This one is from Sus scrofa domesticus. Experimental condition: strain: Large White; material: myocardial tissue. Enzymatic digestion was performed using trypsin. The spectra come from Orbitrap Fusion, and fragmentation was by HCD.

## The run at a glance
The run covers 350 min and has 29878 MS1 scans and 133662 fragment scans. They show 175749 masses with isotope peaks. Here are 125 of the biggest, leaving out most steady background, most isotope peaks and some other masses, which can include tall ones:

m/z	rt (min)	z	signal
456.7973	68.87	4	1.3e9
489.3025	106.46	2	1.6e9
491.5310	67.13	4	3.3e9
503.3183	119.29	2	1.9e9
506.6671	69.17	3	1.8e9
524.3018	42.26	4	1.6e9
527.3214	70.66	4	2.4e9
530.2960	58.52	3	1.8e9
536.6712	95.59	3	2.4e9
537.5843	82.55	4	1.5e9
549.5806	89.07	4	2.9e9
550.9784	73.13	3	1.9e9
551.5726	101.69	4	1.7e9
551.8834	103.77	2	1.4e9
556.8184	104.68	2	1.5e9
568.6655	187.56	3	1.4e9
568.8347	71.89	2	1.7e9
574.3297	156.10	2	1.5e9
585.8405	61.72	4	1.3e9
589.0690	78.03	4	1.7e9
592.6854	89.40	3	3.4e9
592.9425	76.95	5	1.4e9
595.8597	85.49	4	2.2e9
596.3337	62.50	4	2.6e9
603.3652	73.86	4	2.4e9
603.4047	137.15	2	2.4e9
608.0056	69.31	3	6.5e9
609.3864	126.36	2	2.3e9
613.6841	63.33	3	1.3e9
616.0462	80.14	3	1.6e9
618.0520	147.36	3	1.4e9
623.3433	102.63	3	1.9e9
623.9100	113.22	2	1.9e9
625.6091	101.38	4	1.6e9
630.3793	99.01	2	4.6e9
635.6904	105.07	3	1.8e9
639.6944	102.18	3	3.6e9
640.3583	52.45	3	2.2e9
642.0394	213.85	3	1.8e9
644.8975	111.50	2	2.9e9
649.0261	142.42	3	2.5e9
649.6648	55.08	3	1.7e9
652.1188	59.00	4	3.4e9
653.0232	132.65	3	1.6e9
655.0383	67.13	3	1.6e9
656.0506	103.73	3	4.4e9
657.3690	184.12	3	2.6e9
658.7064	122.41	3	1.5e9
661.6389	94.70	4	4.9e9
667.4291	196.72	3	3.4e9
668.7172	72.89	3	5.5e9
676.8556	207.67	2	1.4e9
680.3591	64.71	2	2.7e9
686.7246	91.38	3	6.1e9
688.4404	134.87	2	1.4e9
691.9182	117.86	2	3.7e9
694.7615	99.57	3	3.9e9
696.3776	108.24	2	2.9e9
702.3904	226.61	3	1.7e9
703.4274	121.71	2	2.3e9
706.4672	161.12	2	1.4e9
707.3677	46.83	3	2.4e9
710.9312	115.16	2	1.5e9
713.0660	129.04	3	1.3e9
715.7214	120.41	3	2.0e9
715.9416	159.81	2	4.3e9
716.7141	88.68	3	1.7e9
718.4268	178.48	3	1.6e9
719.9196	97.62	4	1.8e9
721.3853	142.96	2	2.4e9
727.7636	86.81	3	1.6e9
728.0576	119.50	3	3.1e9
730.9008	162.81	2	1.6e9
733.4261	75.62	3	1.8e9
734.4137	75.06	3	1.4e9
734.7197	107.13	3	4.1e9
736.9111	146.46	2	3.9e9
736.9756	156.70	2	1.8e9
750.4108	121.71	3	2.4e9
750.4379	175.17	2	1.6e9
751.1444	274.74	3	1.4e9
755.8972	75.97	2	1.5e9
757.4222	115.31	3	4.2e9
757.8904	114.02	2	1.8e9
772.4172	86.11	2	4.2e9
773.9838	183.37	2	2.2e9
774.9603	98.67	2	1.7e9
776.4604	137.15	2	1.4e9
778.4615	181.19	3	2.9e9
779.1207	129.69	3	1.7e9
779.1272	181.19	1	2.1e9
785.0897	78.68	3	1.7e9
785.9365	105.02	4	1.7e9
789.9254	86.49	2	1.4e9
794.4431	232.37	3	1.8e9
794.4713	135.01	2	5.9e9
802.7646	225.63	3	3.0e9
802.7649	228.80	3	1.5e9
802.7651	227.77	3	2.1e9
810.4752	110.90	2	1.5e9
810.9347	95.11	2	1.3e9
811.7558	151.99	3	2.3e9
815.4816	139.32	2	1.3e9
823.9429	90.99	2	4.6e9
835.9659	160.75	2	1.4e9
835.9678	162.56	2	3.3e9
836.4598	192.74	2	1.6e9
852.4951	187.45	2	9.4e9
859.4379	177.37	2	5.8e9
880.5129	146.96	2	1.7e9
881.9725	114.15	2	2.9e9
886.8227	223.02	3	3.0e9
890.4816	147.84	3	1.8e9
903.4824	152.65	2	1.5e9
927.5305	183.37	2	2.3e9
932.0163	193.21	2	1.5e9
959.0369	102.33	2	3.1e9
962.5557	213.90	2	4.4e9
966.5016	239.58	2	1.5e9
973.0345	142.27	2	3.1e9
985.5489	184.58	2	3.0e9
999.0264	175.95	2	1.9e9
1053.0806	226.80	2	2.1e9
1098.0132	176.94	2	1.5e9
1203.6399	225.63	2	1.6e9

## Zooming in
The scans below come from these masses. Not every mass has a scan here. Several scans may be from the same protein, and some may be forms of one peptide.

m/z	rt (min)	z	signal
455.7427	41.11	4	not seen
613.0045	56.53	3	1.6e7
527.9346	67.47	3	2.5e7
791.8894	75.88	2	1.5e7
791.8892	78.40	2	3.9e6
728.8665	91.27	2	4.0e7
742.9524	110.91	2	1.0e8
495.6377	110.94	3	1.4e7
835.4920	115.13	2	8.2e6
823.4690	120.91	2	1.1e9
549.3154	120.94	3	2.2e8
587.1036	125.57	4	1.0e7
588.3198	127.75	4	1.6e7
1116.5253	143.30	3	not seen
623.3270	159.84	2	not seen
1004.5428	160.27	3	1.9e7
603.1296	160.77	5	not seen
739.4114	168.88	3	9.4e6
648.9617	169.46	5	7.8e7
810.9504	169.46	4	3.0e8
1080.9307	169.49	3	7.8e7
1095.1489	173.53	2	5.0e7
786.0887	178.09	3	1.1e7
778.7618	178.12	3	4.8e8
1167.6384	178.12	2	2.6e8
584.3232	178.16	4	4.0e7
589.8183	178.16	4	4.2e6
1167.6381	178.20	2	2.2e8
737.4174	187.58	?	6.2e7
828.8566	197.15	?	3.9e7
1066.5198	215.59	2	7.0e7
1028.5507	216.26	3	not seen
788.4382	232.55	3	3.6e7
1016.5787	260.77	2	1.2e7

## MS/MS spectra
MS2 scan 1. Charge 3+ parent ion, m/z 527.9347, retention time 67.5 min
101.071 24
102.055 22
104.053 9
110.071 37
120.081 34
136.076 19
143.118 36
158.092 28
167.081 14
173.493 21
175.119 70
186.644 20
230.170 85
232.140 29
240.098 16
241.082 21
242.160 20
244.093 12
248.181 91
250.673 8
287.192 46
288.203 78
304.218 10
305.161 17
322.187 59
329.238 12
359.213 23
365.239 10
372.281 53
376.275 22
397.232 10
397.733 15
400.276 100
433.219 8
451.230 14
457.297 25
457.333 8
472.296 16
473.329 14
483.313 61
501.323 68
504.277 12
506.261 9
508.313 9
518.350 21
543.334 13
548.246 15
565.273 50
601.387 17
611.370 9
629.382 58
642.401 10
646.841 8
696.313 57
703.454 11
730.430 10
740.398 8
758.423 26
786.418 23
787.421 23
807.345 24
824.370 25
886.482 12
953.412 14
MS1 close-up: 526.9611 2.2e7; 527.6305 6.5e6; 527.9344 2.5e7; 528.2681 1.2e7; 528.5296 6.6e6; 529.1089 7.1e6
Peak labels:
- 175.119: y1
- 322.187: y2
- 451.230: y3
- 565.273: y4
- 696.313: y5
- 824.370: y6
- 953.412: y7
- 287.192: b1
- 400.276: b2
- 501.323: b3
- 629.382: b4
- 758.423: b5
- 886.482: b6
- 158.092: y1-NH3
- 305.161: y2-NH3
- 433.219: y3-H2O
- 548.246: y4-NH3
- 807.345: y6-NH3
- 483.313: b3-H2O
- 611.370: b4-H2O
- 372.281: a2
- 473.329: a3
- 601.387: a4
- 730.430: a5
- 244.093: int. NE
- 101.071: Imm-Q
- 102.055: Imm-E
- 104.053: Imm-M
- 120.081: Imm-F
- 230.170: tag ion
First choice: [TMT6plex]-GITQEQMNEFR (99%)
Protein: F-actin cross-linking protein (ACTN2, F1RHL9)

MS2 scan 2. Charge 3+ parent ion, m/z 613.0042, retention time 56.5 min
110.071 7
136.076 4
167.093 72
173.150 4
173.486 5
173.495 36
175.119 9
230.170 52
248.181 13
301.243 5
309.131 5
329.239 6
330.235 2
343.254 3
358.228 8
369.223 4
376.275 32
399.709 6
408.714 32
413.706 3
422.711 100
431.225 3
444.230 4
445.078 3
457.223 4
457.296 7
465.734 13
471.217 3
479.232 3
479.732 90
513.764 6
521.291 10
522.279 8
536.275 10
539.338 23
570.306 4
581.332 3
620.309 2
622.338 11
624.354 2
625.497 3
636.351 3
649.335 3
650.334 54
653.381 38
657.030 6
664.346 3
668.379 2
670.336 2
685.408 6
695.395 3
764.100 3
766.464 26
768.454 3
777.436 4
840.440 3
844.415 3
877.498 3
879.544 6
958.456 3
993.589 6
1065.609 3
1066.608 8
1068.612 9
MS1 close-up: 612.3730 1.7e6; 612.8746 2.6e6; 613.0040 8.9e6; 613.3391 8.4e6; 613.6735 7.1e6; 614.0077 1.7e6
Peak labels:
- 376.275: y1
- 539.338: y2
- 653.381: y3
- 766.464: y4
- 879.544: y5
- 993.589: y6
- 358.228: b1
- 521.291: b2
- 650.334: b3
- 844.415: b4
- 422.711: b4++
- 958.456: b5
- 479.732: b5++
- 536.275: b6++
- 636.351: y3-NH3
- 413.706: b4-H2O++
- 471.217: b5-NH3++
- 330.235: a1
- 622.338: a3
- 309.131: int. H[Carbamidomethyl]N
- 110.071: Imm-H
- 136.076: Imm-Y
- 230.170: tag ion
First choice: [TMT6plex]-QYEH[Carbamidomethyl]NIINYK[TMT6plex] (75%)
Protein: F-actin cross-linking protein (ACTN2, F1RHL9), if the peptide is right

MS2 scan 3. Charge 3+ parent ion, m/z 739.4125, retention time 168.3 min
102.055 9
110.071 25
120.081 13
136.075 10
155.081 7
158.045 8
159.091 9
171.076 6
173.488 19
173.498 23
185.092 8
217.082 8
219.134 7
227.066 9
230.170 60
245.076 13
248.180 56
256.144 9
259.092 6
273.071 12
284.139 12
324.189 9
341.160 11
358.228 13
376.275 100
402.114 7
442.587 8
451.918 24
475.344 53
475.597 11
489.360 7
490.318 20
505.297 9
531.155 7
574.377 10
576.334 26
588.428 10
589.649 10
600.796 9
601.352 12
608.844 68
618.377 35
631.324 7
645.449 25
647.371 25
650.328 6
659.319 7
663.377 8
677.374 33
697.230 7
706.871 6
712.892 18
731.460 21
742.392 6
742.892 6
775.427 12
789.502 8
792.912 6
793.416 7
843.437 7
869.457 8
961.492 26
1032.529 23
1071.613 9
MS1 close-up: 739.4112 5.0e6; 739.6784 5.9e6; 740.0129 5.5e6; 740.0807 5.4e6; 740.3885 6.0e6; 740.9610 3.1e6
Peak labels:
- 376.275: y1
- 490.318: y2
- 618.377: y3
- 731.460: y4
- 1071.613: y7
- 358.228: b1
- 505.297: b2
- 576.334: b3
- 647.371: b4
- 775.427: b5
- 961.492: b7
- 1032.529: b8
- 601.352: y3-NH3
- 677.374: y10-NH3++
- 712.892: y11-NH3++
- 341.160: int. GPW
- 120.081: Imm-F
- 159.091: Imm-W
- 230.170: tag ion
First choice: [TMT6plex]-QFAAQAN[Deamidated]AIGPWIQNK[TMT6plex] (98%)
Protein: F-actin cross-linking protein (ACTN2, F1RHL9)

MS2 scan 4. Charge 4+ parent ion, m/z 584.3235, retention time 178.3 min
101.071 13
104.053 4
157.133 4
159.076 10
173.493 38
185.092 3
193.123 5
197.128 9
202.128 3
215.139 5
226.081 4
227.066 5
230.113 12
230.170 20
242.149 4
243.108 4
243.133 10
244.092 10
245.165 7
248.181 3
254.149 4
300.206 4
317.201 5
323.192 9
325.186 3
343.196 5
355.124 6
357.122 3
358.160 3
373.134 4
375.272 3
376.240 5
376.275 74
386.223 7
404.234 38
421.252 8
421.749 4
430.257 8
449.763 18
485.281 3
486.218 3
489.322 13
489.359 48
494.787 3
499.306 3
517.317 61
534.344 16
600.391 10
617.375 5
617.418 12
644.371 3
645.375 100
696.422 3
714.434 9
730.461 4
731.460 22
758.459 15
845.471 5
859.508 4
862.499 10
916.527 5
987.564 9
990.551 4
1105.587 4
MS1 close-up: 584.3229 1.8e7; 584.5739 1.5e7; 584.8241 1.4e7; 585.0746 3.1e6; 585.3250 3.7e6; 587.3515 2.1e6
Peak labels:
- 376.275: y1
- 489.359: y2
- 617.418: y3
- 731.460: y4
- 862.499: y5
- 990.551: y6
- 1105.587: y7
- 317.201: b1
- 404.234: b2
- 517.317: b3
- 645.375: b4
- 758.459: b5
- 859.508: b6
- 916.527: b7
- 987.564: b8
- 600.391: y3-NH3
- 714.434: y4-NH3
- 386.223: b2-H2O
- 499.306: b3-H2O
- 376.240: a2
- 489.322: a3
- 730.461: a5
- 159.076: int. TG
- 197.128: int. IT-H2O
- 215.139: int. IT
- 230.113: int. TGA
- 242.149: int. IQ
- 243.108: int. NQ
- 243.133: int. LE
- 244.092: int. DQ
- 325.186: int. QIT-H2O
- 343.196: int. QIT
- 355.124: int. EDQ-H2O
- 358.160: int. LED
- 373.134: int. EDQ
- 486.218: int. LEDQ
- 101.071: Imm-Q
- 104.053: Imm-M
- 230.170: tag ion
First choice: [TMT6plex]-SSIQITGALEDQMNQLK[TMT6plex] (99%)
Protein: F-actin cross-linking protein (ACTN2, F1RHL9)

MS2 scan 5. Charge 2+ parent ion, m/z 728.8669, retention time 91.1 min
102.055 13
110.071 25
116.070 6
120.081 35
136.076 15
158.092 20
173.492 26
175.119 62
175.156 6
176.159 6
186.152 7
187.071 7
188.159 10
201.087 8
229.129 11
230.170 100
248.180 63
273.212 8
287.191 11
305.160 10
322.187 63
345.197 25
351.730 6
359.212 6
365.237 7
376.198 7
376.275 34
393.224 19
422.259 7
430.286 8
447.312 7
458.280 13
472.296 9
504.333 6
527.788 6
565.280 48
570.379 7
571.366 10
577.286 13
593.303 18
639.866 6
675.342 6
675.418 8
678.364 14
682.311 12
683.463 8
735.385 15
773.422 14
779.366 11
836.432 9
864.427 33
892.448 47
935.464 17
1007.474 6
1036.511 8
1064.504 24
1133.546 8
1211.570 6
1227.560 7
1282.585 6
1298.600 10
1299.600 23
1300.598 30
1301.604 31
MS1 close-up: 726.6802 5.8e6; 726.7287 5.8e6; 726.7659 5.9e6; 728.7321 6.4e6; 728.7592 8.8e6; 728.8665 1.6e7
Peak labels:
- 175.119: y1
- 393.224: y3
- 593.303: y5
- 779.366: y7
- 892.448: y8
- 1007.474: y9
- 287.191: b1
- 565.280: b3
- 678.364: b4
- 735.385: b5
- 864.427: b6
- 935.464: b7
- 1064.504: b8
- 1211.570: b9
- 158.092: y1-NH3
- 229.129: y2-NH3
- 376.198: y3-NH3
- 422.259: a2
- 836.432: a6
- 1036.511: a8
- 102.055: Imm-E
- 120.081: Imm-F
- 136.076: Imm-Y
- 230.170: tag ion
First choice: [TMT6plex]-GYDLGEAEFAR (99%)
Protein: F-actin cross-linking protein (ACTN2, F1RHL9)

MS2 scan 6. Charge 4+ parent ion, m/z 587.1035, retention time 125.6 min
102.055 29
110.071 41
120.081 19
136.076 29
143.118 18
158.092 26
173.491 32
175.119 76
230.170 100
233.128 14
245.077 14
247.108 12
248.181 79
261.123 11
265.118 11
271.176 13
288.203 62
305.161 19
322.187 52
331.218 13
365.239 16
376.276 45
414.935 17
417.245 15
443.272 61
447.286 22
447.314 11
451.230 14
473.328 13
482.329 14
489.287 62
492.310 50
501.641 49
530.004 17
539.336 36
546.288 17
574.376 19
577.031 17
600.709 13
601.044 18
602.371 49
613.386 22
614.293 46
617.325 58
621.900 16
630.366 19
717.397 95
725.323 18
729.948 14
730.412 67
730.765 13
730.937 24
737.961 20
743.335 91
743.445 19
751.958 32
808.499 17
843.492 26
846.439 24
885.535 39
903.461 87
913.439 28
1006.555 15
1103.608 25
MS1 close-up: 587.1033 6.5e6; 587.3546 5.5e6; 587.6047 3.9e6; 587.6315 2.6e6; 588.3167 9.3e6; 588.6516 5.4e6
Peak labels:
- 175.119: y1
- 288.203: y2
- 417.245: y3
- 546.288: y4
- 617.325: y5
- 730.412: y6
- 843.492: y7
- 1006.555: y8
- 1103.608: y9
- 730.937: y10++
- 885.535: b6
- 443.272: b6++
- 621.900: b7++
- 414.935: b7+++
- 447.286: b8+++
- 751.958: b9++
- 501.641: b9+++
- 808.499: b10++
- 539.336: b10+++
- 577.031: b11+++
- 600.709: b12+++
- 158.092: y1-NH3
- 271.176: y2-NH3
- 482.329: b2-NH3
- 613.386: b7-NH3++
- 743.445: b9-NH3++
- 233.128: int. PY-CO
- 261.123: int. PY
- 102.055: Imm-E
- 136.076: Imm-Y
- 230.170: tag ion
- 601.044: b12+++ iso1
First choice: [TMT6plex]-RILASDK[TMT6plex]PYILAEELR (99%)
Protein: F-actin cross-linking protein (ACTN2, F1RHL9)

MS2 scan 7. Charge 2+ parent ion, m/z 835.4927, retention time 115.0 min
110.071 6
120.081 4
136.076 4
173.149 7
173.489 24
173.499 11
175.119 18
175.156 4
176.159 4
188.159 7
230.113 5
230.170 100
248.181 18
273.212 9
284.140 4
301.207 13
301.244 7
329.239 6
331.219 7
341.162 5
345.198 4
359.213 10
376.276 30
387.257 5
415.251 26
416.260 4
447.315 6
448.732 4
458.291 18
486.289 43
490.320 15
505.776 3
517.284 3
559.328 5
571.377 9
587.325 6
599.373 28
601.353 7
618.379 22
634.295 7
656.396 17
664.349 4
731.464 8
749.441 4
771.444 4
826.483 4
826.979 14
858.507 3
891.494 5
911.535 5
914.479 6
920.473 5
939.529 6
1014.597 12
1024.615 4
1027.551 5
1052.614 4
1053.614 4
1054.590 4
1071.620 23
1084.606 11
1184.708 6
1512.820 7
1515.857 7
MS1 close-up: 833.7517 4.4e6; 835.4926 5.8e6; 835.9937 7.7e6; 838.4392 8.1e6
Relative to scan 3, the neutral mass is about 546.24 Da lighter. The peaks in common include that scan's y1, y2, y3, y4 and y7. Moved by the same mass: that scan's b7 to 415.251 (b2 here), b8 to 486.289 (b3 here).
Peak labels:
- 376.276: y1
- 490.320: y2
- 618.379: y3
- 731.464: y4
- 1014.597: y6
- 1071.620: y7
- 1184.708: y8
- 301.207: b1
- 415.251: b2
- 486.289: b3
- 599.373: b4
- 656.396: b5
- 939.529: b7
- 1052.614: b8
- 601.353: y3-NH3
- 1054.590: y7-NH3
- 273.212: a1
- 387.257: a2
- 458.291: a3
- 571.377: a4
- 911.535: a7
- 1024.615: a8
- 826.483: precursor-H2O++
- 826.979: precursor-NH3++
- 284.140: int. PW
- 341.162: int. GPW
- 230.170: tag ion
- 1053.614: b8 iso1
First choice: [TMT6plex]-ANAIGPWIQNK[TMT6plex] (99%)
Protein: F-actin cross-linking protein (ACTN2, F1RHL9)

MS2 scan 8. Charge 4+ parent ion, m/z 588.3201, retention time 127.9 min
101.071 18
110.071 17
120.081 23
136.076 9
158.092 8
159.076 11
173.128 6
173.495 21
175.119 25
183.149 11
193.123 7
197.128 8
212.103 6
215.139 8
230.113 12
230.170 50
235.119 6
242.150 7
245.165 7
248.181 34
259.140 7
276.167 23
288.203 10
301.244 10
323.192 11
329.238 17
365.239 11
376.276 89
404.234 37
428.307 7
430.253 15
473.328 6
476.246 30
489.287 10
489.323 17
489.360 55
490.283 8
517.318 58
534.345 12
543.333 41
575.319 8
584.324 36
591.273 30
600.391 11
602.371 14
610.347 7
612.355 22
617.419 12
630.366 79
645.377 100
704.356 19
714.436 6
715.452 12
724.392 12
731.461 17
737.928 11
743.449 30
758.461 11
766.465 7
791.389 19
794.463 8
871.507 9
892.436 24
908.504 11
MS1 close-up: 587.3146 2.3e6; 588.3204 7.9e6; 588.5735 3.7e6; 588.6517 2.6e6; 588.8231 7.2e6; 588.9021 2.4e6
Relative to scan 4, the neutral mass is about 15.99 Da heavier. Recurring here: scan 4's b2, b3, b4, b5, y1, y2, y3 and y4.
Peak labels:
- 376.276: y1
- 489.360: y2
- 617.419: y3
- 731.461: y4
- 404.234: b2
- 517.318: b3
- 645.377: b4
- 758.461: b5
- 600.391: y3-NH3
- 714.436: y4-NH3
- 489.323: a3
- 212.103: int. TGA-H2O
- 230.113: int. TGA
- 242.150: int. GAL
- 101.071: Imm-Q
- 230.170: tag ion
First choice: [TMT6plex]-SSIQITGALEDQM[Oxidation]NQLK[TMT6plex] (99%)
Protein: F-actin cross-linking protein (ACTN2, F1RHL9)

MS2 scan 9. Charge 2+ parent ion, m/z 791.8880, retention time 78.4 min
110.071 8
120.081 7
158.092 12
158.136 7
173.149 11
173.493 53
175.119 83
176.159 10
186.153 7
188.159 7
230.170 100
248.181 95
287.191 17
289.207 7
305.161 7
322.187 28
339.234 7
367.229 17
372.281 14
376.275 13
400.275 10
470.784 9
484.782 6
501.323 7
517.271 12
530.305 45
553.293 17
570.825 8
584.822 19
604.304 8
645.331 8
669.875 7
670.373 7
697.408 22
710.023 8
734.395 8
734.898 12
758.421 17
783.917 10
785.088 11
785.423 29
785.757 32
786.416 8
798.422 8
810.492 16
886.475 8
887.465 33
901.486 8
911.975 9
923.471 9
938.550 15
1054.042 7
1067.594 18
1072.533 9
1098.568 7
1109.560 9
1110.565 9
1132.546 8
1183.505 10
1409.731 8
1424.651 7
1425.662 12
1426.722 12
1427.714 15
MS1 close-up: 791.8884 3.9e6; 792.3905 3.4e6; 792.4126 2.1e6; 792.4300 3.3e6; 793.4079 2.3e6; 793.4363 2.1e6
Against scan 1, this peptide measures about 0.98 Da heavier. Recurring here: scan 1's b1, b2, b3, b5, y1 and y2. Shifted by that mass: that scan's b6 to 887.465.
Peak labels:
- 175.119: y1
- 322.187: y2
- 1183.505: y9
- 287.191: b1
- 400.275: b2
- 501.323: b3
- 758.421: b5
- 887.465: b6
- 1132.546: b8
- 158.092: y1-NH3
- 305.161: y2-NH3
- 372.281: a2
- 120.081: Imm-F
- 230.170: tag ion
First choice: [TMT6plex]-GITQEQ[Deamidated]MNEFR (60%); [TMT6plex]-GITQEQMN[Deamidated]EFR (35%)
Protein: F-actin cross-linking protein (ACTN2, F1RHL9)

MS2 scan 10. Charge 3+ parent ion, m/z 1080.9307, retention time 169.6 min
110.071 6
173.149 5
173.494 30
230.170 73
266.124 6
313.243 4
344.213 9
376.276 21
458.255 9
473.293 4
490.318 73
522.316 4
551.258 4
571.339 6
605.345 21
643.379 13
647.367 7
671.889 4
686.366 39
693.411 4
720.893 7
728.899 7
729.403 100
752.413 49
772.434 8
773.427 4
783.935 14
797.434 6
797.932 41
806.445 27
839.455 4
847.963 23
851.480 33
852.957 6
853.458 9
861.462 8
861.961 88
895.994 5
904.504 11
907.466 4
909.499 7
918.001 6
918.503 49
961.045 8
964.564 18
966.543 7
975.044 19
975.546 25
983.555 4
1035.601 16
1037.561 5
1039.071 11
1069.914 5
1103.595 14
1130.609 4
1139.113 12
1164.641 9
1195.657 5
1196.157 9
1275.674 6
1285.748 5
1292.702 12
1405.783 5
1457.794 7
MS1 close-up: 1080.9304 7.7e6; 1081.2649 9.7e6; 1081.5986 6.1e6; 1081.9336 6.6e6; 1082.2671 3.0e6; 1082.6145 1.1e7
Peak labels:
- 376.276: y1
- 490.318: y2
- 605.345: y3
- 752.413: y4
- 851.480: y5
- 964.564: y6
- 1035.601: y7
- 1164.641: y8
- 1292.702: y9
- 1405.783: y10
- 344.213: b1
- 458.255: b2
- 571.339: b3
- 686.366: b4
- 522.316: b5++
- 1285.748: b7
- 643.379: b7++
- 671.889: b8++
- 1457.794: b9
- 729.403: b9++
- 797.932: b10++
- 861.961: b11++
- 918.503: b12++
- 975.044: b13++
- 1039.071: b14++
- 1103.595: b15++
- 1139.113: b16++
- 1195.657: b17++
- 473.293: y2-NH3
- 1275.674: y9-NH3
- 720.893: b9-NH3++
- 852.957: b11-H2O++
- 909.499: b12-H2O++
- 1130.609: b16-NH3++
- 266.124: int. HQ
- 110.071: Imm-H
- 230.170: tag ion
- 853.458: b11-H2O++ iso1
- 975.546: b13++ iso1
- 1196.157: b17++ iso1
First choice: [TMT6plex]-NNIDK[TMT6plex]LEGDHQLIQEALVFDNK[TMT6plex] (99%)
Protein: F-actin cross-linking protein (ACTN2, F1RHL9)

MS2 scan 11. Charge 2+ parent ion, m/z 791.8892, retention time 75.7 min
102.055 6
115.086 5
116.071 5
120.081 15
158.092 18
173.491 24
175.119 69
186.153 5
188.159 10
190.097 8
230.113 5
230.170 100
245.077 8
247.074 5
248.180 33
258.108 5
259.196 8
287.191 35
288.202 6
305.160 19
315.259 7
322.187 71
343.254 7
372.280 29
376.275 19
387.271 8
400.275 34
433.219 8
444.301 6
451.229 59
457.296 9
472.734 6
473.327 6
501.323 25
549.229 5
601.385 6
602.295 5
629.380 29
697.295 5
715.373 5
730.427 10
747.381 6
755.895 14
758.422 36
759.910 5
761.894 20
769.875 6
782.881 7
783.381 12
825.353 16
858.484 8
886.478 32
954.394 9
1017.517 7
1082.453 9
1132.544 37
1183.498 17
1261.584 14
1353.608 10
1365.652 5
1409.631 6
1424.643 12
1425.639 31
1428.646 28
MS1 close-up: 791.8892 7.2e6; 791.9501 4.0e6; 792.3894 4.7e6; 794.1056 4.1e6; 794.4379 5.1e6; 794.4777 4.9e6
Compared with scan 1, this peptide measures about 0.98 Da heavier. Recurring here: scan 1's b2, b3, b4, b5, b6, y1, y2 and y3. Moved by the same mass: scan 1's y5 to 697.295, y6 to 825.353, y7 to 954.394.
Peak labels:
- 175.119: y1
- 322.187: y2
- 451.229: y3
- 697.295: y5
- 825.353: y6
- 954.394: y7
- 1082.453: y8
- 1183.498: y9
- 287.191: b1
- 400.275: b2
- 501.323: b3
- 629.380: b4
- 758.422: b5
- 886.478: b6
- 1017.517: b7
- 1132.544: b8
- 1261.584: b9
- 158.092: y1-NH3
- 305.160: y2-NH3
- 433.219: y3-H2O
- 549.229: y4-NH3
- 259.196: a1
- 372.280: a2
- 473.327: a3
- 601.385: a4
- 730.427: a5
- 858.484: a6
- 782.881: precursor-H2O++
- 783.381: precursor-NH3++
- 230.113: int. TQ
- 245.077: int. N[Deamidated]E
- 247.074: int. MN[Deamidated]
- 258.108: int. QE
- 102.055: Imm-E
- 120.081: Imm-F
- 230.170: tag ion
First choice: [TMT6plex]-GITQEQMN[Deamidated]EFR (99%)
Protein: F-actin cross-linking protein (ACTN2, F1RHL9)

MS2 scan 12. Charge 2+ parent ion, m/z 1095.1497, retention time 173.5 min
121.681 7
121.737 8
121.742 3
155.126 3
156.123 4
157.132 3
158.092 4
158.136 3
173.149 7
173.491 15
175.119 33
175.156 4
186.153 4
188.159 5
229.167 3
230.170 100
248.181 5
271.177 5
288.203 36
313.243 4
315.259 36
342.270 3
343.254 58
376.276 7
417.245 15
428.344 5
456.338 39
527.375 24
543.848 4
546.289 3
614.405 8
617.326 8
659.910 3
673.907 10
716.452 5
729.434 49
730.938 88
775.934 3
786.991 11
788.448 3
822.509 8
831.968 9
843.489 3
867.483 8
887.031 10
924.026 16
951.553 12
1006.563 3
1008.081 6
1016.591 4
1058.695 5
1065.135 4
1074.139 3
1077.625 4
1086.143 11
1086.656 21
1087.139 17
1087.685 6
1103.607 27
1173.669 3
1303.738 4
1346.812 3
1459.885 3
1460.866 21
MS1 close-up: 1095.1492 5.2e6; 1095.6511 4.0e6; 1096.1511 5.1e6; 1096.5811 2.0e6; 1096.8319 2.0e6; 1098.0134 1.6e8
Relative to scan 6, this peptide measures about 156.10 Da lighter. Recurring here: scan 6's y2, y3, y4, y5, y7, y8, y9 and y10++. Moved by the same mass, divided by the ion's charge: that scan's b6 to 729.434 (b5 here), b9++ to 673.907 (b8++ here).
Peak labels:
- 175.119: y1
- 288.203: y2
- 417.245: y3
- 546.289: y4
- 617.326: y5
- 843.489: y7
- 1006.563: y8
- 1103.607: y9
- 1460.866: y10
- 730.938: y10++
- 788.448: y11++
- 831.968: y12++
- 867.483: y13++
- 924.026: y14++
- 343.254: b1
- 456.338: b2
- 527.375: b3
- 614.405: b4
- 729.434: b5
- 1346.812: b8
- 673.907: b8++
- 1459.885: b9
- 786.991: b10++
- 822.509: b11++
- 887.031: b12++
- 951.553: b13++
- 158.092: y1-NH3
- 271.177: y2-NH3
- 315.259: a1
- 428.344: a2
- 1086.143: precursor-H2O++
- 230.170: tag ion
First choice: [TMT6plex]-ILASDK[TMT6plex]PYILAEELR (99%)
Protein: F-actin cross-linking protein (ACTN2, F1RHL9)

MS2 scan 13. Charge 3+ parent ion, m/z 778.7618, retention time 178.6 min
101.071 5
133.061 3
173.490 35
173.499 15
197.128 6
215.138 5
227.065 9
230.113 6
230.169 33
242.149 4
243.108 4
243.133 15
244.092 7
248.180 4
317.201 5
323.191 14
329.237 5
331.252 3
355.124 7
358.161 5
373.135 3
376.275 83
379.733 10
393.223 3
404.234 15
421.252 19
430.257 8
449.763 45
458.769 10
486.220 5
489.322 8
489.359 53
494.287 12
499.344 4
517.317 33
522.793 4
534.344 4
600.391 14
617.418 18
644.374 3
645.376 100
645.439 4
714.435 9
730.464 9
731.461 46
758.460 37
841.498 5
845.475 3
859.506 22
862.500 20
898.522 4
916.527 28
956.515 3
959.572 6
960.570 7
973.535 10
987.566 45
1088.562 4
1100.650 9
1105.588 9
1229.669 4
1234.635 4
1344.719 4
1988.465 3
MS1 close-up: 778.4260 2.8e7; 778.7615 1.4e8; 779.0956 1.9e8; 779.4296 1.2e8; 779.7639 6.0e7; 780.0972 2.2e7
The same neutral mass as scan 4, in a different charge state and at about the same time. Shared peaks include scan 4's b7, b8, y1, y2, y3, y4, y5 and y7.
Peak labels:
- 376.275: y1
- 489.359: y2
- 617.418: y3
- 731.461: y4
- 862.500: y5
- 1105.588: y7
- 1234.635: y8
- 317.201: b1
- 404.234: b2
- 517.317: b3
- 645.376: b4
- 758.460: b5
- 859.506: b6
- 916.527: b7
- 987.566: b8
- 1100.650: b9
- 1344.719: b11
- 600.391: y3-NH3
- 714.435: y4-NH3
- 845.475: y5-NH3
- 973.535: y6-NH3
- 1088.562: y7-NH3
- 841.498: b6-H2O
- 898.522: b7-H2O
- 489.322: a3
- 730.464: a5
- 959.572: a8
- 197.128: int. IT-H2O
- 215.138: int. IT
- 230.113: int. TGA
- 242.149: int. IQ
- 243.108: int. NQ
- 243.133: int. LE
- 244.092: int. DQ
- 355.124: int. EDQ-H2O
- 358.161: int. LED
- 373.135: int. EDQ
- 486.220: int. LEDQ
- 101.071: Imm-Q
- 230.169: tag ion
- 960.570: a8 iso1
First choice: [TMT6plex]-SSIQITGALEDQMNQLK[TMT6plex] (99%)
Protein: F-actin cross-linking protein (ACTN2, F1RHL9)

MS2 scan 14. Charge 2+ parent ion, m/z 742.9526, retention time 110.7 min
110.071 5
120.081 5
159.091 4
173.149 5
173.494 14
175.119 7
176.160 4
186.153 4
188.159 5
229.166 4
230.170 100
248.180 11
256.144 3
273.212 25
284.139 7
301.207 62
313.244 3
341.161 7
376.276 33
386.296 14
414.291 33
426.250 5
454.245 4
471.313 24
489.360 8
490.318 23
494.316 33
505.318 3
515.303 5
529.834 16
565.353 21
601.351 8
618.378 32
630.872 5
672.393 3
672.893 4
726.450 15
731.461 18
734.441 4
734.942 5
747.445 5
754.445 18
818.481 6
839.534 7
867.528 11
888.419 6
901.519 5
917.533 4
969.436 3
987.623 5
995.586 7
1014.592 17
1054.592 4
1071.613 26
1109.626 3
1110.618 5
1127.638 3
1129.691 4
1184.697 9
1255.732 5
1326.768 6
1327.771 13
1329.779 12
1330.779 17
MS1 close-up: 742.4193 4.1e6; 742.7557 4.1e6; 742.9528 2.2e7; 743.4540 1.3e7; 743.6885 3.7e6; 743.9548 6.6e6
Relative to scan 7, this peptide measures about 185.08 Da lighter. The peaks in common include that scan's b1, y1, y2, y3, y4, y6, y7 and y8. Shifted by that mass: that scan's b4 to 414.291 (b2 here), b5 to 471.313 (b3 here), b7 to 754.445 (b5 here), b8 to 867.528 (b6 here).
Peak labels:
- 376.276: y1
- 490.318: y2
- 618.378: y3
- 731.461: y4
- 917.533: y5
- 1014.592: y6
- 1071.613: y7
- 1184.697: y8
- 301.207: b1
- 414.291: b2
- 471.313: b3
- 754.445: b5
- 867.528: b6
- 995.586: b7
- 1109.626: b8
- 601.351: y3-NH3
- 1054.592: y7-NH3
- 273.212: a1
- 386.296: a2
- 726.450: a5
- 839.534: a6
- 734.441: precursor-NH3++
- 256.144: int. PW-CO
- 284.139: int. PW
- 341.161: int. GPW
- 454.245: int. IGPW
- 159.091: Imm-W
- 230.170: tag ion
- 734.942: precursor-NH3++ iso1
First choice: [TMT6plex]-AIGPWIQNK[TMT6plex] (99%)
Protein: F-actin cross-linking protein (ACTN2, F1RHL9)

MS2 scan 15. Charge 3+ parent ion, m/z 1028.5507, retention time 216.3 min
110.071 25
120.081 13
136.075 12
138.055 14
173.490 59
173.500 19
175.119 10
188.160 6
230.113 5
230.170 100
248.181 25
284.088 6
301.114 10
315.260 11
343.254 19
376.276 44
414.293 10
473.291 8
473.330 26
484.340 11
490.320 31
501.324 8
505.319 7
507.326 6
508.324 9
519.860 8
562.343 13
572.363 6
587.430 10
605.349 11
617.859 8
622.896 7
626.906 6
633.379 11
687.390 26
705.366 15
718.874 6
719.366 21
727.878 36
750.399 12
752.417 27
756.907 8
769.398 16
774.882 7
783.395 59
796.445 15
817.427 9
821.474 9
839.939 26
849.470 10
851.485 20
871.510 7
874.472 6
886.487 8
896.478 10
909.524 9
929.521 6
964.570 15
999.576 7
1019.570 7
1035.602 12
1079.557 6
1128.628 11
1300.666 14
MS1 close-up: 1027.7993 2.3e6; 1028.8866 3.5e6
Against scan 10, this peptide measures about 157.14 Da lighter. Shared peaks include that scan's y1, y2, y3, y4, y5, y6 and y7. Shifted by that mass, divided by the ion's charge: scan 10's b9 to 1300.666, b10++ to 719.366, b11++ to 783.395, b12++ to 839.939, b13++ to 896.478.
Peak labels:
- 376.276: y1
- 490.320: y2
- 605.349: y3
- 752.417: y4
- 851.485: y5
- 964.570: y6
- 1035.602: y7
- 886.487: b5
- 999.576: b6
- 1300.666: b9
- 719.366: b10++
- 783.395: b11++
- 839.939: b12++
- 896.478: b13++
- 473.291: y2-NH3
- 774.882: b11-NH3++
- 110.071: Imm-H
- 120.081: Imm-F
- 230.170: tag ion
First choice: [TMT6plex]-NNIDK[Lactyl]LEGDHQLIQEALVFDNK[TMT6plex] (70%)
Protein: F-actin cross-linking protein (ACTN2, F1RHL9), if the peptide is right

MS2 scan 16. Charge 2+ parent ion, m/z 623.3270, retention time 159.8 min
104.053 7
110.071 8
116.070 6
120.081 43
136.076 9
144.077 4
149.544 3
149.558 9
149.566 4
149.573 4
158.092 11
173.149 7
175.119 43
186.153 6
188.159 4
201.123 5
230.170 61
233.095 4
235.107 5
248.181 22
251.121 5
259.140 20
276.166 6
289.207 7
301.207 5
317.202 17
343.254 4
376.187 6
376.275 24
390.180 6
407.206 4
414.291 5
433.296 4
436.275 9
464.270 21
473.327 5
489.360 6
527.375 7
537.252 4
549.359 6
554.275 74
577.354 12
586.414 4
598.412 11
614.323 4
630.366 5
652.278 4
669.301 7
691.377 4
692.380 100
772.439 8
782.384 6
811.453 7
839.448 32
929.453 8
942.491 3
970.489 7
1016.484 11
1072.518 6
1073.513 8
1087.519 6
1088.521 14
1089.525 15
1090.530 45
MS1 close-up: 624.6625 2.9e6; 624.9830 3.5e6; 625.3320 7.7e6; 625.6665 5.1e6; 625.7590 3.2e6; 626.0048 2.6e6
Peak labels:
- 175.119: y1
- 276.166: y2
- 407.206: y3
- 554.275: y4
- 669.301: y5
- 782.384: y6
- 929.453: y7
- 317.202: b1
- 464.270: b2
- 577.354: b3
- 692.380: b4
- 839.448: b5
- 970.489: b6
- 158.092: y1-NH3
- 259.140: y2-NH3
- 390.180: y3-NH3
- 537.252: y4-NH3
- 652.278: y5-NH3
- 289.207: a1
- 436.275: a2
- 549.359: a3
- 811.453: a5
- 942.491: a6
- 614.323: precursor-H2O++
- 233.095: int. MT
- 376.187: int. FID
- 104.053: Imm-M
- 120.081: Imm-F
- 230.170: tag ion
First choice: [TMT6plex]-SFIDFMTR (99%)
Protein: F-actin cross-linking protein (ACTN2, F1RHL9)

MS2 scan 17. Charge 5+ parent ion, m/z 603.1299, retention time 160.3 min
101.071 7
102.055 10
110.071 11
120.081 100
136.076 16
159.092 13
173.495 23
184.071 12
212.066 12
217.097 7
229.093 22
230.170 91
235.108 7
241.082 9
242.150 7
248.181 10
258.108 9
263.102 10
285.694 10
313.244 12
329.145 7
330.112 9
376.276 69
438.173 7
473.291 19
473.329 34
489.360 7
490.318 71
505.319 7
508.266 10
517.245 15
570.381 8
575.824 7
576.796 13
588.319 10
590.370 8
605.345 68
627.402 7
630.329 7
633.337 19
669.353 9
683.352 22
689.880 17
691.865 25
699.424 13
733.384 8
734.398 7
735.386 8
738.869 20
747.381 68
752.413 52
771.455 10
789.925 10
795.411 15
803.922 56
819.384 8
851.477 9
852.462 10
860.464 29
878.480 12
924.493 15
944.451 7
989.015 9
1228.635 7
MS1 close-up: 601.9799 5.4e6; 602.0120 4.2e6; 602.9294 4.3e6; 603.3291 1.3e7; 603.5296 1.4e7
Against scan 10, this peptide measures about 229.16 Da lighter. Shared peaks include that scan's y1, y2, y3, y4 and y5. Shifted by that mass, divided by the ion's charge: that scan's b2 to 229.093, b9 to 1228.635, b10++ to 683.352, b11++ to 747.381, b12++ to 803.922.
Peak labels:
- 376.276: y1
- 490.318: y2
- 605.345: y3
- 752.413: y4
- 851.477: y5
- 229.093: b2
- 1228.635: b9
- 683.352: b10++
- 747.381: b11++
- 803.922: b12++
- 860.464: b13++
- 924.493: b14++
- 989.015: b15++
- 473.291: y2-NH3
- 588.319: y3-NH3
- 734.398: y4-H2O
- 735.386: y4-NH3
- 212.066: b2-NH3
- 738.869: b11-NH3++
- 795.411: b12-NH3++
- 235.108: int. FD-CO
- 242.150: int. QL
- 258.108: int. QE
- 263.102: int. FD
- 329.145: int. QEA
- 438.173: int. GDHQ
- 101.071: Imm-Q
- 102.055: Imm-E
- 110.071: Imm-H
- 120.081: Imm-F
- 230.170: tag ion
First choice: NNIDK[TMT6plex]LEGDHQLIQEALVFDNK[TMT6plex] (99%)
Protein: F-actin cross-linking protein (ACTN2, F1RHL9)

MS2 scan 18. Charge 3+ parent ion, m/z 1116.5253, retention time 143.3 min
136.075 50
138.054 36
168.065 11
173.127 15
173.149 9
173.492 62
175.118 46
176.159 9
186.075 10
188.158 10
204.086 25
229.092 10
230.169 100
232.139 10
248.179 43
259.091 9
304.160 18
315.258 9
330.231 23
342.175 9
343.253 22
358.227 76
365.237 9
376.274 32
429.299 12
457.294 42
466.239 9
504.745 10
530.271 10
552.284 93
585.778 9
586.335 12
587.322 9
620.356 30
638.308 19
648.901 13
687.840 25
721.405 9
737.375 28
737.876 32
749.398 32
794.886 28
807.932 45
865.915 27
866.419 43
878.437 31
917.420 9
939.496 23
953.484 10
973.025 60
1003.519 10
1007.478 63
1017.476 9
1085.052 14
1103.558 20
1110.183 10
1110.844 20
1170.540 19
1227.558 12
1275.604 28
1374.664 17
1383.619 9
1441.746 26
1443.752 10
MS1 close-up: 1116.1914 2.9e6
Peak labels:
- 175.118: y1
- 1007.478: y9
- 1170.540: y10
- 585.778: y10++
- 1227.558: y11
- 504.745: b7-H2O++
- 1275.604: b20-H2O++
- 1110.183: precursor-H2O+++
- 136.075: Imm-Y
- 230.169: tag ion
First choice: [TMT6plex]-NGLMDHEDFRAC[Carbamidomethyl]LISMGYDLGEAEFAR picked at isotope +1 (45%)
Protein: F-actin cross-linking protein (ACTN2, F1RHL9), if the peptide is right

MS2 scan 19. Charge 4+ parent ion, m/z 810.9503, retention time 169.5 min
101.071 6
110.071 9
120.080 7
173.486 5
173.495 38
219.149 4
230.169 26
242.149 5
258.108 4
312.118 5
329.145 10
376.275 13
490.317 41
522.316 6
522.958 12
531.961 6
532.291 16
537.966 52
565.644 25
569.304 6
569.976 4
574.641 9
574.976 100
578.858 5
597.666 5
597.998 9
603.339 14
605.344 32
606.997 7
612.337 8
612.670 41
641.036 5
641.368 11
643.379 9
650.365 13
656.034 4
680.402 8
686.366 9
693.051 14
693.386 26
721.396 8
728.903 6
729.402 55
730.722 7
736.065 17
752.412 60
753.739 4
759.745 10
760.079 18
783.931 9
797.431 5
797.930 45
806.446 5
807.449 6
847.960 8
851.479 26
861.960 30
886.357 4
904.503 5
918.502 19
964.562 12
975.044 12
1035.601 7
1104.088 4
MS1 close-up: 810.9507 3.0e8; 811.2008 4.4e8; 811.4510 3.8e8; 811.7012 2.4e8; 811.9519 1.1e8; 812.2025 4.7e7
The same neutral mass as scan 10, in a different charge state and at about the same time. Recurring here: scan 10's b13++, y1, y2, y3, y4, y5, y6 and y7.
Peak labels:
- 376.275: y1
- 490.317: y2
- 605.344: y3
- 752.412: y4
- 851.479: y5
- 964.562: y6
- 1035.601: y7
- 686.366: b4
- 522.316: b5++
- 578.858: b6++
- 643.379: b7++
- 729.402: b9++
- 797.930: b10++
- 532.291: b10+++
- 861.960: b11++
- 574.976: b11+++
- 918.502: b12++
- 612.670: b12+++
- 975.044: b13++
- 650.365: b13+++
- 693.051: b14+++
- 736.065: b15+++
- 759.745: b16+++
- 806.446: precursor-H2O++++
- 242.149: int. QL
- 258.108: int. QE
- 329.145: int. QEA
- 101.071: Imm-Q
- 110.071: Imm-H
- 120.080: Imm-F
- 230.169: tag ion
- 693.386: b14+++ iso1
- 760.079: b16+++ iso1
First choice: [TMT6plex]-NNIDK[TMT6plex]LEGDHQLIQEALVFDNK[TMT6plex] (99%)
Protein: F-actin cross-linking protein (ACTN2, F1RHL9)

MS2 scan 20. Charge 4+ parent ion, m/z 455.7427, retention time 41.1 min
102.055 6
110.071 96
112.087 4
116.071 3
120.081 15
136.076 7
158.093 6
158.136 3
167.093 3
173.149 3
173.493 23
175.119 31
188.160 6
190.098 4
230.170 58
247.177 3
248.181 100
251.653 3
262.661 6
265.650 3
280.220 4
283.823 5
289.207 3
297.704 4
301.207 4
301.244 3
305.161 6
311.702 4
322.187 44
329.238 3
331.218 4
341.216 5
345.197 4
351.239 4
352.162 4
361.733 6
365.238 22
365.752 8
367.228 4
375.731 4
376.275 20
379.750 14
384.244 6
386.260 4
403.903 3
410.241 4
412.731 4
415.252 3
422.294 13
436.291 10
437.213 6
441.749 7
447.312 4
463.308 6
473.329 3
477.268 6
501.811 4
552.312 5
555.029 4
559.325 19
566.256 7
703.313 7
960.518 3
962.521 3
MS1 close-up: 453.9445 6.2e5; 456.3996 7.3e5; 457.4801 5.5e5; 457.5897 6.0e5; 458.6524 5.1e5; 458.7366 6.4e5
Peak labels:
- 175.119: y1
- 322.187: y2
- 437.213: y3
- 566.256: y4
- 703.313: y5
- 352.162: y5++
- 351.239: b2++
- 379.750: b3++
- 436.291: b4++
- 501.811: b5++
- 559.325: b6++
- 158.093: y1-NH3
- 305.161: y2-NH3
- 102.055: Imm-E
- 110.071: Imm-H
- 112.087: Imm-R-NH3
- 120.081: Imm-F
- 230.170: tag ion
First choice: [TMT6plex]-K[TMT6plex]NGLMDHEDFR (99%)
Protein: F-actin cross-linking protein (ACTN2, F1RHL9)

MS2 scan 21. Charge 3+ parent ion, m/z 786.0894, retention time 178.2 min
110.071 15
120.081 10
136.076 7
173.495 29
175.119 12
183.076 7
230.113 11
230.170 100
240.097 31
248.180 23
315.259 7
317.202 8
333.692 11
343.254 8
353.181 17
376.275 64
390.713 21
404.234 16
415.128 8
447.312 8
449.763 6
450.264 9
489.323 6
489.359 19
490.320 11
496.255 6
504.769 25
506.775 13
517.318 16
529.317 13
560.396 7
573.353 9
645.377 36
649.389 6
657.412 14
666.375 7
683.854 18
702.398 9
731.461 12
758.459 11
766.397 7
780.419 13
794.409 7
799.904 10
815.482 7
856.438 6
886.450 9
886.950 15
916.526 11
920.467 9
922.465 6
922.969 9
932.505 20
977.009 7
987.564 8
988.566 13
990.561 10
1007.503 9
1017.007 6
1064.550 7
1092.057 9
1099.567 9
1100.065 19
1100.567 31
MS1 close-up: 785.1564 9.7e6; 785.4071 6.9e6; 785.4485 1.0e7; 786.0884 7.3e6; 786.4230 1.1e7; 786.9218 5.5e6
Against scan 4, the neutral mass is about 21.98 Da heavier. Shared peaks include that scan's b4, b5, b7, b8, y1, y2, y4 and y6.
Peak labels:
- 376.275: y1
- 489.359: y2
- 731.461: y4
- 990.561: y6
- 799.904: y12++
- 856.438: y13++
- 920.467: y14++
- 977.009: y15++
- 317.202: b1
- 404.234: b2
- 517.318: b3
- 645.377: b4
- 758.459: b5
- 916.526: b7
- 987.564: b8
- 489.323: a3
- 780.419: precursor-NH3+++
- 230.113: int. TGA
- 230.170: tag ion
First choice: [TMT6plex]-SSIQITGALEDQMNQLK[TMT6plex] plus a sodium ion in place of a proton (+21.982 Da), site not determined (90%)
Protein: F-actin cross-linking protein (ACTN2, F1RHL9)

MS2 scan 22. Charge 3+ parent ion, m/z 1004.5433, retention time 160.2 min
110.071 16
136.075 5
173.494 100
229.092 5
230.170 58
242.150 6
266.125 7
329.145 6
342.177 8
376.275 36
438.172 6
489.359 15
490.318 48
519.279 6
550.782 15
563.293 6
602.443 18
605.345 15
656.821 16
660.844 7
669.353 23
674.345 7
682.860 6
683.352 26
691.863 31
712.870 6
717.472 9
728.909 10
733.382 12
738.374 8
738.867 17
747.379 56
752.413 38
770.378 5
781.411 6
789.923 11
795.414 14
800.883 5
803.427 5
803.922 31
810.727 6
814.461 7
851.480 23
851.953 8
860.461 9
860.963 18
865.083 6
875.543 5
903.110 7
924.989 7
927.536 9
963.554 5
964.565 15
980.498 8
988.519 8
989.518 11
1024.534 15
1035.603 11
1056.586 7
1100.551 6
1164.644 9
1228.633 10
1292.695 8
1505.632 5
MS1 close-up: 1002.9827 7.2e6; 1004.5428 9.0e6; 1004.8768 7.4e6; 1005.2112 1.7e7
The same neutral mass as scan 17, in a different charge state and at about the same time. The peaks in common include scan 17's b11++, b12++, b13++, y1, y2, y3, y4 and y5.
Peak labels:
- 376.275: y1
- 490.318: y2
- 605.345: y3
- 752.413: y4
- 851.480: y5
- 964.565: y6
- 1035.603: y7
- 1164.644: y8
- 1292.695: y9
- 229.092: b2
- 342.177: b3
- 814.461: b5
- 927.536: b6
- 1056.586: b7
- 1228.633: b9
- 683.352: b10++
- 747.379: b11++
- 803.922: b12++
- 860.461: b13++
- 1024.534: b16++
- 674.345: b10-H2O++
- 738.374: b11-H2O++
- 738.867: b11-NH3++
- 795.414: b12-NH3++
- 851.953: b13-NH3++
- 980.498: b15-NH3++
- 242.150: int. QL
- 266.125: int. HQ
- 329.145: int. QEA
- 438.172: int. GDHQ
- 110.071: Imm-H
- 230.170: tag ion
First choice: NNIDK[TMT6plex]LEGDHQLIQEALVFDNK[TMT6plex] (99%)
Protein: F-actin cross-linking protein (ACTN2, F1RHL9)

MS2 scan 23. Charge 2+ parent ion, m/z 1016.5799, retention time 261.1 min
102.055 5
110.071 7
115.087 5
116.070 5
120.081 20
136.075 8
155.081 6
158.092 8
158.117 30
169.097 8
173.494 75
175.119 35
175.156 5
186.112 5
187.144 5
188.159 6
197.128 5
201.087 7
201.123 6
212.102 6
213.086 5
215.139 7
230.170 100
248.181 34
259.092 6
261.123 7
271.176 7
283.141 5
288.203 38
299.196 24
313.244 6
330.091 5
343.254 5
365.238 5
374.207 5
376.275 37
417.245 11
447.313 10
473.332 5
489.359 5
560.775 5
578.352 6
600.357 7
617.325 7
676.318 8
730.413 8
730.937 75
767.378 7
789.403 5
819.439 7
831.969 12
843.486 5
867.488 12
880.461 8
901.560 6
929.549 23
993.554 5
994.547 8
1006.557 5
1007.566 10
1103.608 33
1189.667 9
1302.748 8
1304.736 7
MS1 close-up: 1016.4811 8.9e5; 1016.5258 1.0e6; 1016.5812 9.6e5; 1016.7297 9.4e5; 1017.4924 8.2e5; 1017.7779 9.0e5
Against scan 12, this peptide measures about 157.14 Da lighter. Shared peaks include scan 12's b1, y1, y2, y3, y5, y7, y8 and y9. Shifted by that mass: that scan's b8 to 1189.667, b9 to 1302.748.
Peak labels:
- 175.119: y1
- 288.203: y2
- 417.245: y3
- 617.325: y5
- 730.413: y6
- 843.486: y7
- 1006.557: y8
- 1103.608: y9
- 343.254: b1
- 929.549: b6
- 1189.667: b8
- 1302.748: b9
- 158.092: y1-NH3
- 271.176: y2-NH3
- 901.560: a6
- 1007.566: precursor-H2O++
- 374.207: int. PYI
- 102.055: Imm-E
- 136.075: Imm-Y
- 230.170: tag ion
First choice: [TMT6plex]-ILASDK[Lactyl]PYILAEELR (70%)
Protein: F-actin cross-linking protein (ACTN2, F1RHL9), if the peptide is right

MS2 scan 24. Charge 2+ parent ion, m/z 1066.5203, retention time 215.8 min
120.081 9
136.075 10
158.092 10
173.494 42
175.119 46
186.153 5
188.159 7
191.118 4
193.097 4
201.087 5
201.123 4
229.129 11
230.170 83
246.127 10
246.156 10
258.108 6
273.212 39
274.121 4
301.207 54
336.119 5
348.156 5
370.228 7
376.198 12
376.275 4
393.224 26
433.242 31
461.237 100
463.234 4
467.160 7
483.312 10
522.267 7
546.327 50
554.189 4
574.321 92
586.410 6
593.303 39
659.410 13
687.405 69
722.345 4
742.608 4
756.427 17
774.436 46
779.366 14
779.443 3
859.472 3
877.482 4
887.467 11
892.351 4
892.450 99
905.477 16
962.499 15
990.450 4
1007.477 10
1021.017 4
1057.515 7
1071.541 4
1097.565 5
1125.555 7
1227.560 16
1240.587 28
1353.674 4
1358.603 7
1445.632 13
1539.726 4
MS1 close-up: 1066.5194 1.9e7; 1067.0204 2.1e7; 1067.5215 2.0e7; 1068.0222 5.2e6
Relative to scan 5, this peptide measures about 675.31 Da heavier. Shared peaks include scan 5's y1, y3, y5, y7, y8 and y9. Moved by the same mass: that scan's b1 to 962.499 (b7 here), b3 to 1240.587 (b9 here), b4 to 1353.674 (b10 here), b6 to 1539.726 (b12 here).
Peak labels:
- 175.119: y1
- 246.156: y2
- 393.224: y3
- 522.267: y4
- 593.303: y5
- 722.345: y6
- 779.366: y7
- 892.450: y8
- 1007.477: y9
- 1227.560: y11
- 1358.603: y12
- 1445.632: y13
- 301.207: b1
- 461.237: b2
- 574.321: b3
- 687.405: b4
- 774.436: b5
- 905.477: b6
- 962.499: b7
- 1125.555: b8
- 1240.587: b9
- 1353.674: b10
- 1539.726: b12
- 158.092: y1-NH3
- 229.129: y2-NH3
- 376.198: y3-NH3
- 990.450: y9-NH3
- 756.427: b5-H2O
- 887.467: b6-H2O
- 273.212: a1
- 433.242: a2
- 546.327: a3
- 659.410: a4
- 877.482: a6
- 1097.565: a8
- 1057.515: precursor-H2O++
- 201.087: int. EA
- 201.123: int. IS
- 246.127: int. C[Carbamidomethyl]L-CO
- 258.108: int. GEA
- 274.121: int. C[Carbamidomethyl]L
- 336.119: int. GYD
- 348.156: int. AEF
- 467.160: int. MGYD
- 120.081: Imm-F
- 136.075: Imm-Y
- 230.170: tag ion
First choice: [TMT6plex]-AC[Carbamidomethyl]LISMGYDLGEAEFAR (99%)
Protein: F-actin cross-linking protein (ACTN2, F1RHL9)

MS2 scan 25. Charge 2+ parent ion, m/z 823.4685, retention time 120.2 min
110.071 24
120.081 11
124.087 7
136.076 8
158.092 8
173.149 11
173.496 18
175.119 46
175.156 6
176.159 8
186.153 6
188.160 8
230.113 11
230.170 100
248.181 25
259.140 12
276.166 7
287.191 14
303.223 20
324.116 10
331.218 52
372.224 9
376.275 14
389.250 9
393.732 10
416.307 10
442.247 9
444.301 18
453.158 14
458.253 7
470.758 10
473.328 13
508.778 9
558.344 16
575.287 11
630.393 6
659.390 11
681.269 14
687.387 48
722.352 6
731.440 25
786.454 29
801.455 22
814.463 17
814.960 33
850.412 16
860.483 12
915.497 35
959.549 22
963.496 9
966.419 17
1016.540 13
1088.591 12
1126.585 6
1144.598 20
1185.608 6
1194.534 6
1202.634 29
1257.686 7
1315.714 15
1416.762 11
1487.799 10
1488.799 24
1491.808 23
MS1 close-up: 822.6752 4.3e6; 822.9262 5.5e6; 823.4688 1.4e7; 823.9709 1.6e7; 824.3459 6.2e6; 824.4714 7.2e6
Peak labels:
- 175.119: y1
- 276.166: y2
- 389.250: y3
- 630.393: y5
- 731.440: y6
- 860.483: y7
- 959.549: y8
- 1088.591: y9
- 1202.634: y10
- 1315.714: y11
- 331.218: b1
- 444.301: b2
- 558.344: b3
- 687.387: b4
- 786.454: b5
- 915.497: b6
- 1016.540: b7
- 1144.598: b8
- 1257.686: b9
- 158.092: y1-NH3
- 259.140: y2-NH3
- 372.224: y3-NH3
- 1185.608: y10-NH3
- 1126.585: b8-H2O
- 303.223: a1
- 416.307: a2
- 659.390: a4
- 814.463: precursor-H2O++
- 814.960: precursor-NH3++
- 230.113: int. TQ
- 230.170: tag ion
First choice: [TMT6plex]-TINEVETQILTR (99%)
Protein: F-actin cross-linking protein (ACTN2, F1RHL9)

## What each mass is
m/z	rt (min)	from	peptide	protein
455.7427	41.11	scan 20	[TMT6plex]-K[TMT6plex]NGLMDHEDFR	ACTN2
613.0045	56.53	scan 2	[TMT6plex]-QYEH[Carbamidomethyl]NIINYK[TMT6plex] (uncertain)	ACTN2, if the peptide is right
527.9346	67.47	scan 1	[TMT6plex]-GITQEQMNEFR	ACTN2
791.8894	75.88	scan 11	[TMT6plex]-GITQEQMN[Deamidated]EFR	ACTN2
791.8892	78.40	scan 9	[TMT6plex]-GITQEQ[Deamidated]MNEFR (site uncertain)	ACTN2
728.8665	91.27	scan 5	[TMT6plex]-GYDLGEAEFAR	ACTN2
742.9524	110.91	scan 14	[TMT6plex]-AIGPWIQNK[TMT6plex]	ACTN2
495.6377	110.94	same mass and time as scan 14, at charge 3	[TMT6plex]-AIGPWIQNK[TMT6plex]	ACTN2
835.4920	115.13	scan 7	[TMT6plex]-ANAIGPWIQNK[TMT6plex]	ACTN2
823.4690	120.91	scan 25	[TMT6plex]-TINEVETQILTR	ACTN2
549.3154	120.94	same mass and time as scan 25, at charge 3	[TMT6plex]-TINEVETQILTR	ACTN2
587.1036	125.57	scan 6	[TMT6plex]-RILASDK[TMT6plex]PYILAEELR	ACTN2
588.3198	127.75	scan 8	[TMT6plex]-SSIQITGALEDQM[Oxidation]NQLK[TMT6plex]	ACTN2
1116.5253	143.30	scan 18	[TMT6plex]-NGLMDHEDFRAC[Carbamidomethyl]LISMGYDLGEAEFAR picked at isotope +1 (only a guess)	ACTN2, if the peptide is right
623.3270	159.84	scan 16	[TMT6plex]-SFIDFMTR	ACTN2
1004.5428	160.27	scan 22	NNIDK[TMT6plex]LEGDHQLIQEALVFDNK[TMT6plex]	ACTN2
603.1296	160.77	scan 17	NNIDK[TMT6plex]LEGDHQLIQEALVFDNK[TMT6plex]	ACTN2
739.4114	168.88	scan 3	[TMT6plex]-QFAAQAN[Deamidated]AIGPWIQNK[TMT6plex]	ACTN2
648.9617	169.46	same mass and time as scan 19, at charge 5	[TMT6plex]-NNIDK[TMT6plex]LEGDHQLIQEALVFDNK[TMT6plex]	ACTN2
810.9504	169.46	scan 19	[TMT6plex]-NNIDK[TMT6plex]LEGDHQLIQEALVFDNK[TMT6plex]	ACTN2
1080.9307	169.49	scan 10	[TMT6plex]-NNIDK[TMT6plex]LEGDHQLIQEALVFDNK[TMT6plex]	ACTN2
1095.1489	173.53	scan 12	[TMT6plex]-ILASDK[TMT6plex]PYILAEELR	ACTN2
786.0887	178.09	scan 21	[TMT6plex]-SSIQITGALEDQMNQLK[TMT6plex] with a sodium ion in place of a proton (+21.982 Da); the site is not settled	ACTN2
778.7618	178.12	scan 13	[TMT6plex]-SSIQITGALEDQMNQLK[TMT6plex]	ACTN2
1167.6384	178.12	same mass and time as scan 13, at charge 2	[TMT6plex]-SSIQITGALEDQMNQLK[TMT6plex]	ACTN2
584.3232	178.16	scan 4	[TMT6plex]-SSIQITGALEDQMNQLK[TMT6plex]	ACTN2
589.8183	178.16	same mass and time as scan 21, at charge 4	[TMT6plex]-SSIQITGALEDQMNQLK[TMT6plex] with a sodium ion in place of a proton (+21.982 Da) (unlocalised)	ACTN2
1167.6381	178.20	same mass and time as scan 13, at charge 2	[TMT6plex]-SSIQITGALEDQMNQLK[TMT6plex]	ACTN2
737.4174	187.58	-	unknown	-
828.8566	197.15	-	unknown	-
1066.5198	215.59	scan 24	[TMT6plex]-AC[Carbamidomethyl]LISMGYDLGEAEFAR	ACTN2
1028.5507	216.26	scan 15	[TMT6plex]-NNIDK[Lactyl]LEGDHQLIQEALVFDNK[TMT6plex] (uncertain)	ACTN2, if the peptide is right
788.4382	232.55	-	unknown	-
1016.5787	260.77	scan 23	[TMT6plex]-ILASDK[Lactyl]PYILAEELR (uncertain)	ACTN2, if the peptide is right

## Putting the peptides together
- Scans 1, 3, 4, 5, 6, 7, 8, 9, 10, 11, 12, 13, 14, 16, 17, 19, 20, 21, 22, 24 and 25: 13 peptides of F-actin cross-linking protein (ACTN2, F1RHL9). These scans cover residues 641-656, 663-679, 690-711, 734-745, 749-759, 769-796, 813-820 and 836-851 of its 894 residues. Scans 2, 15, 18 and 23 may belong here too.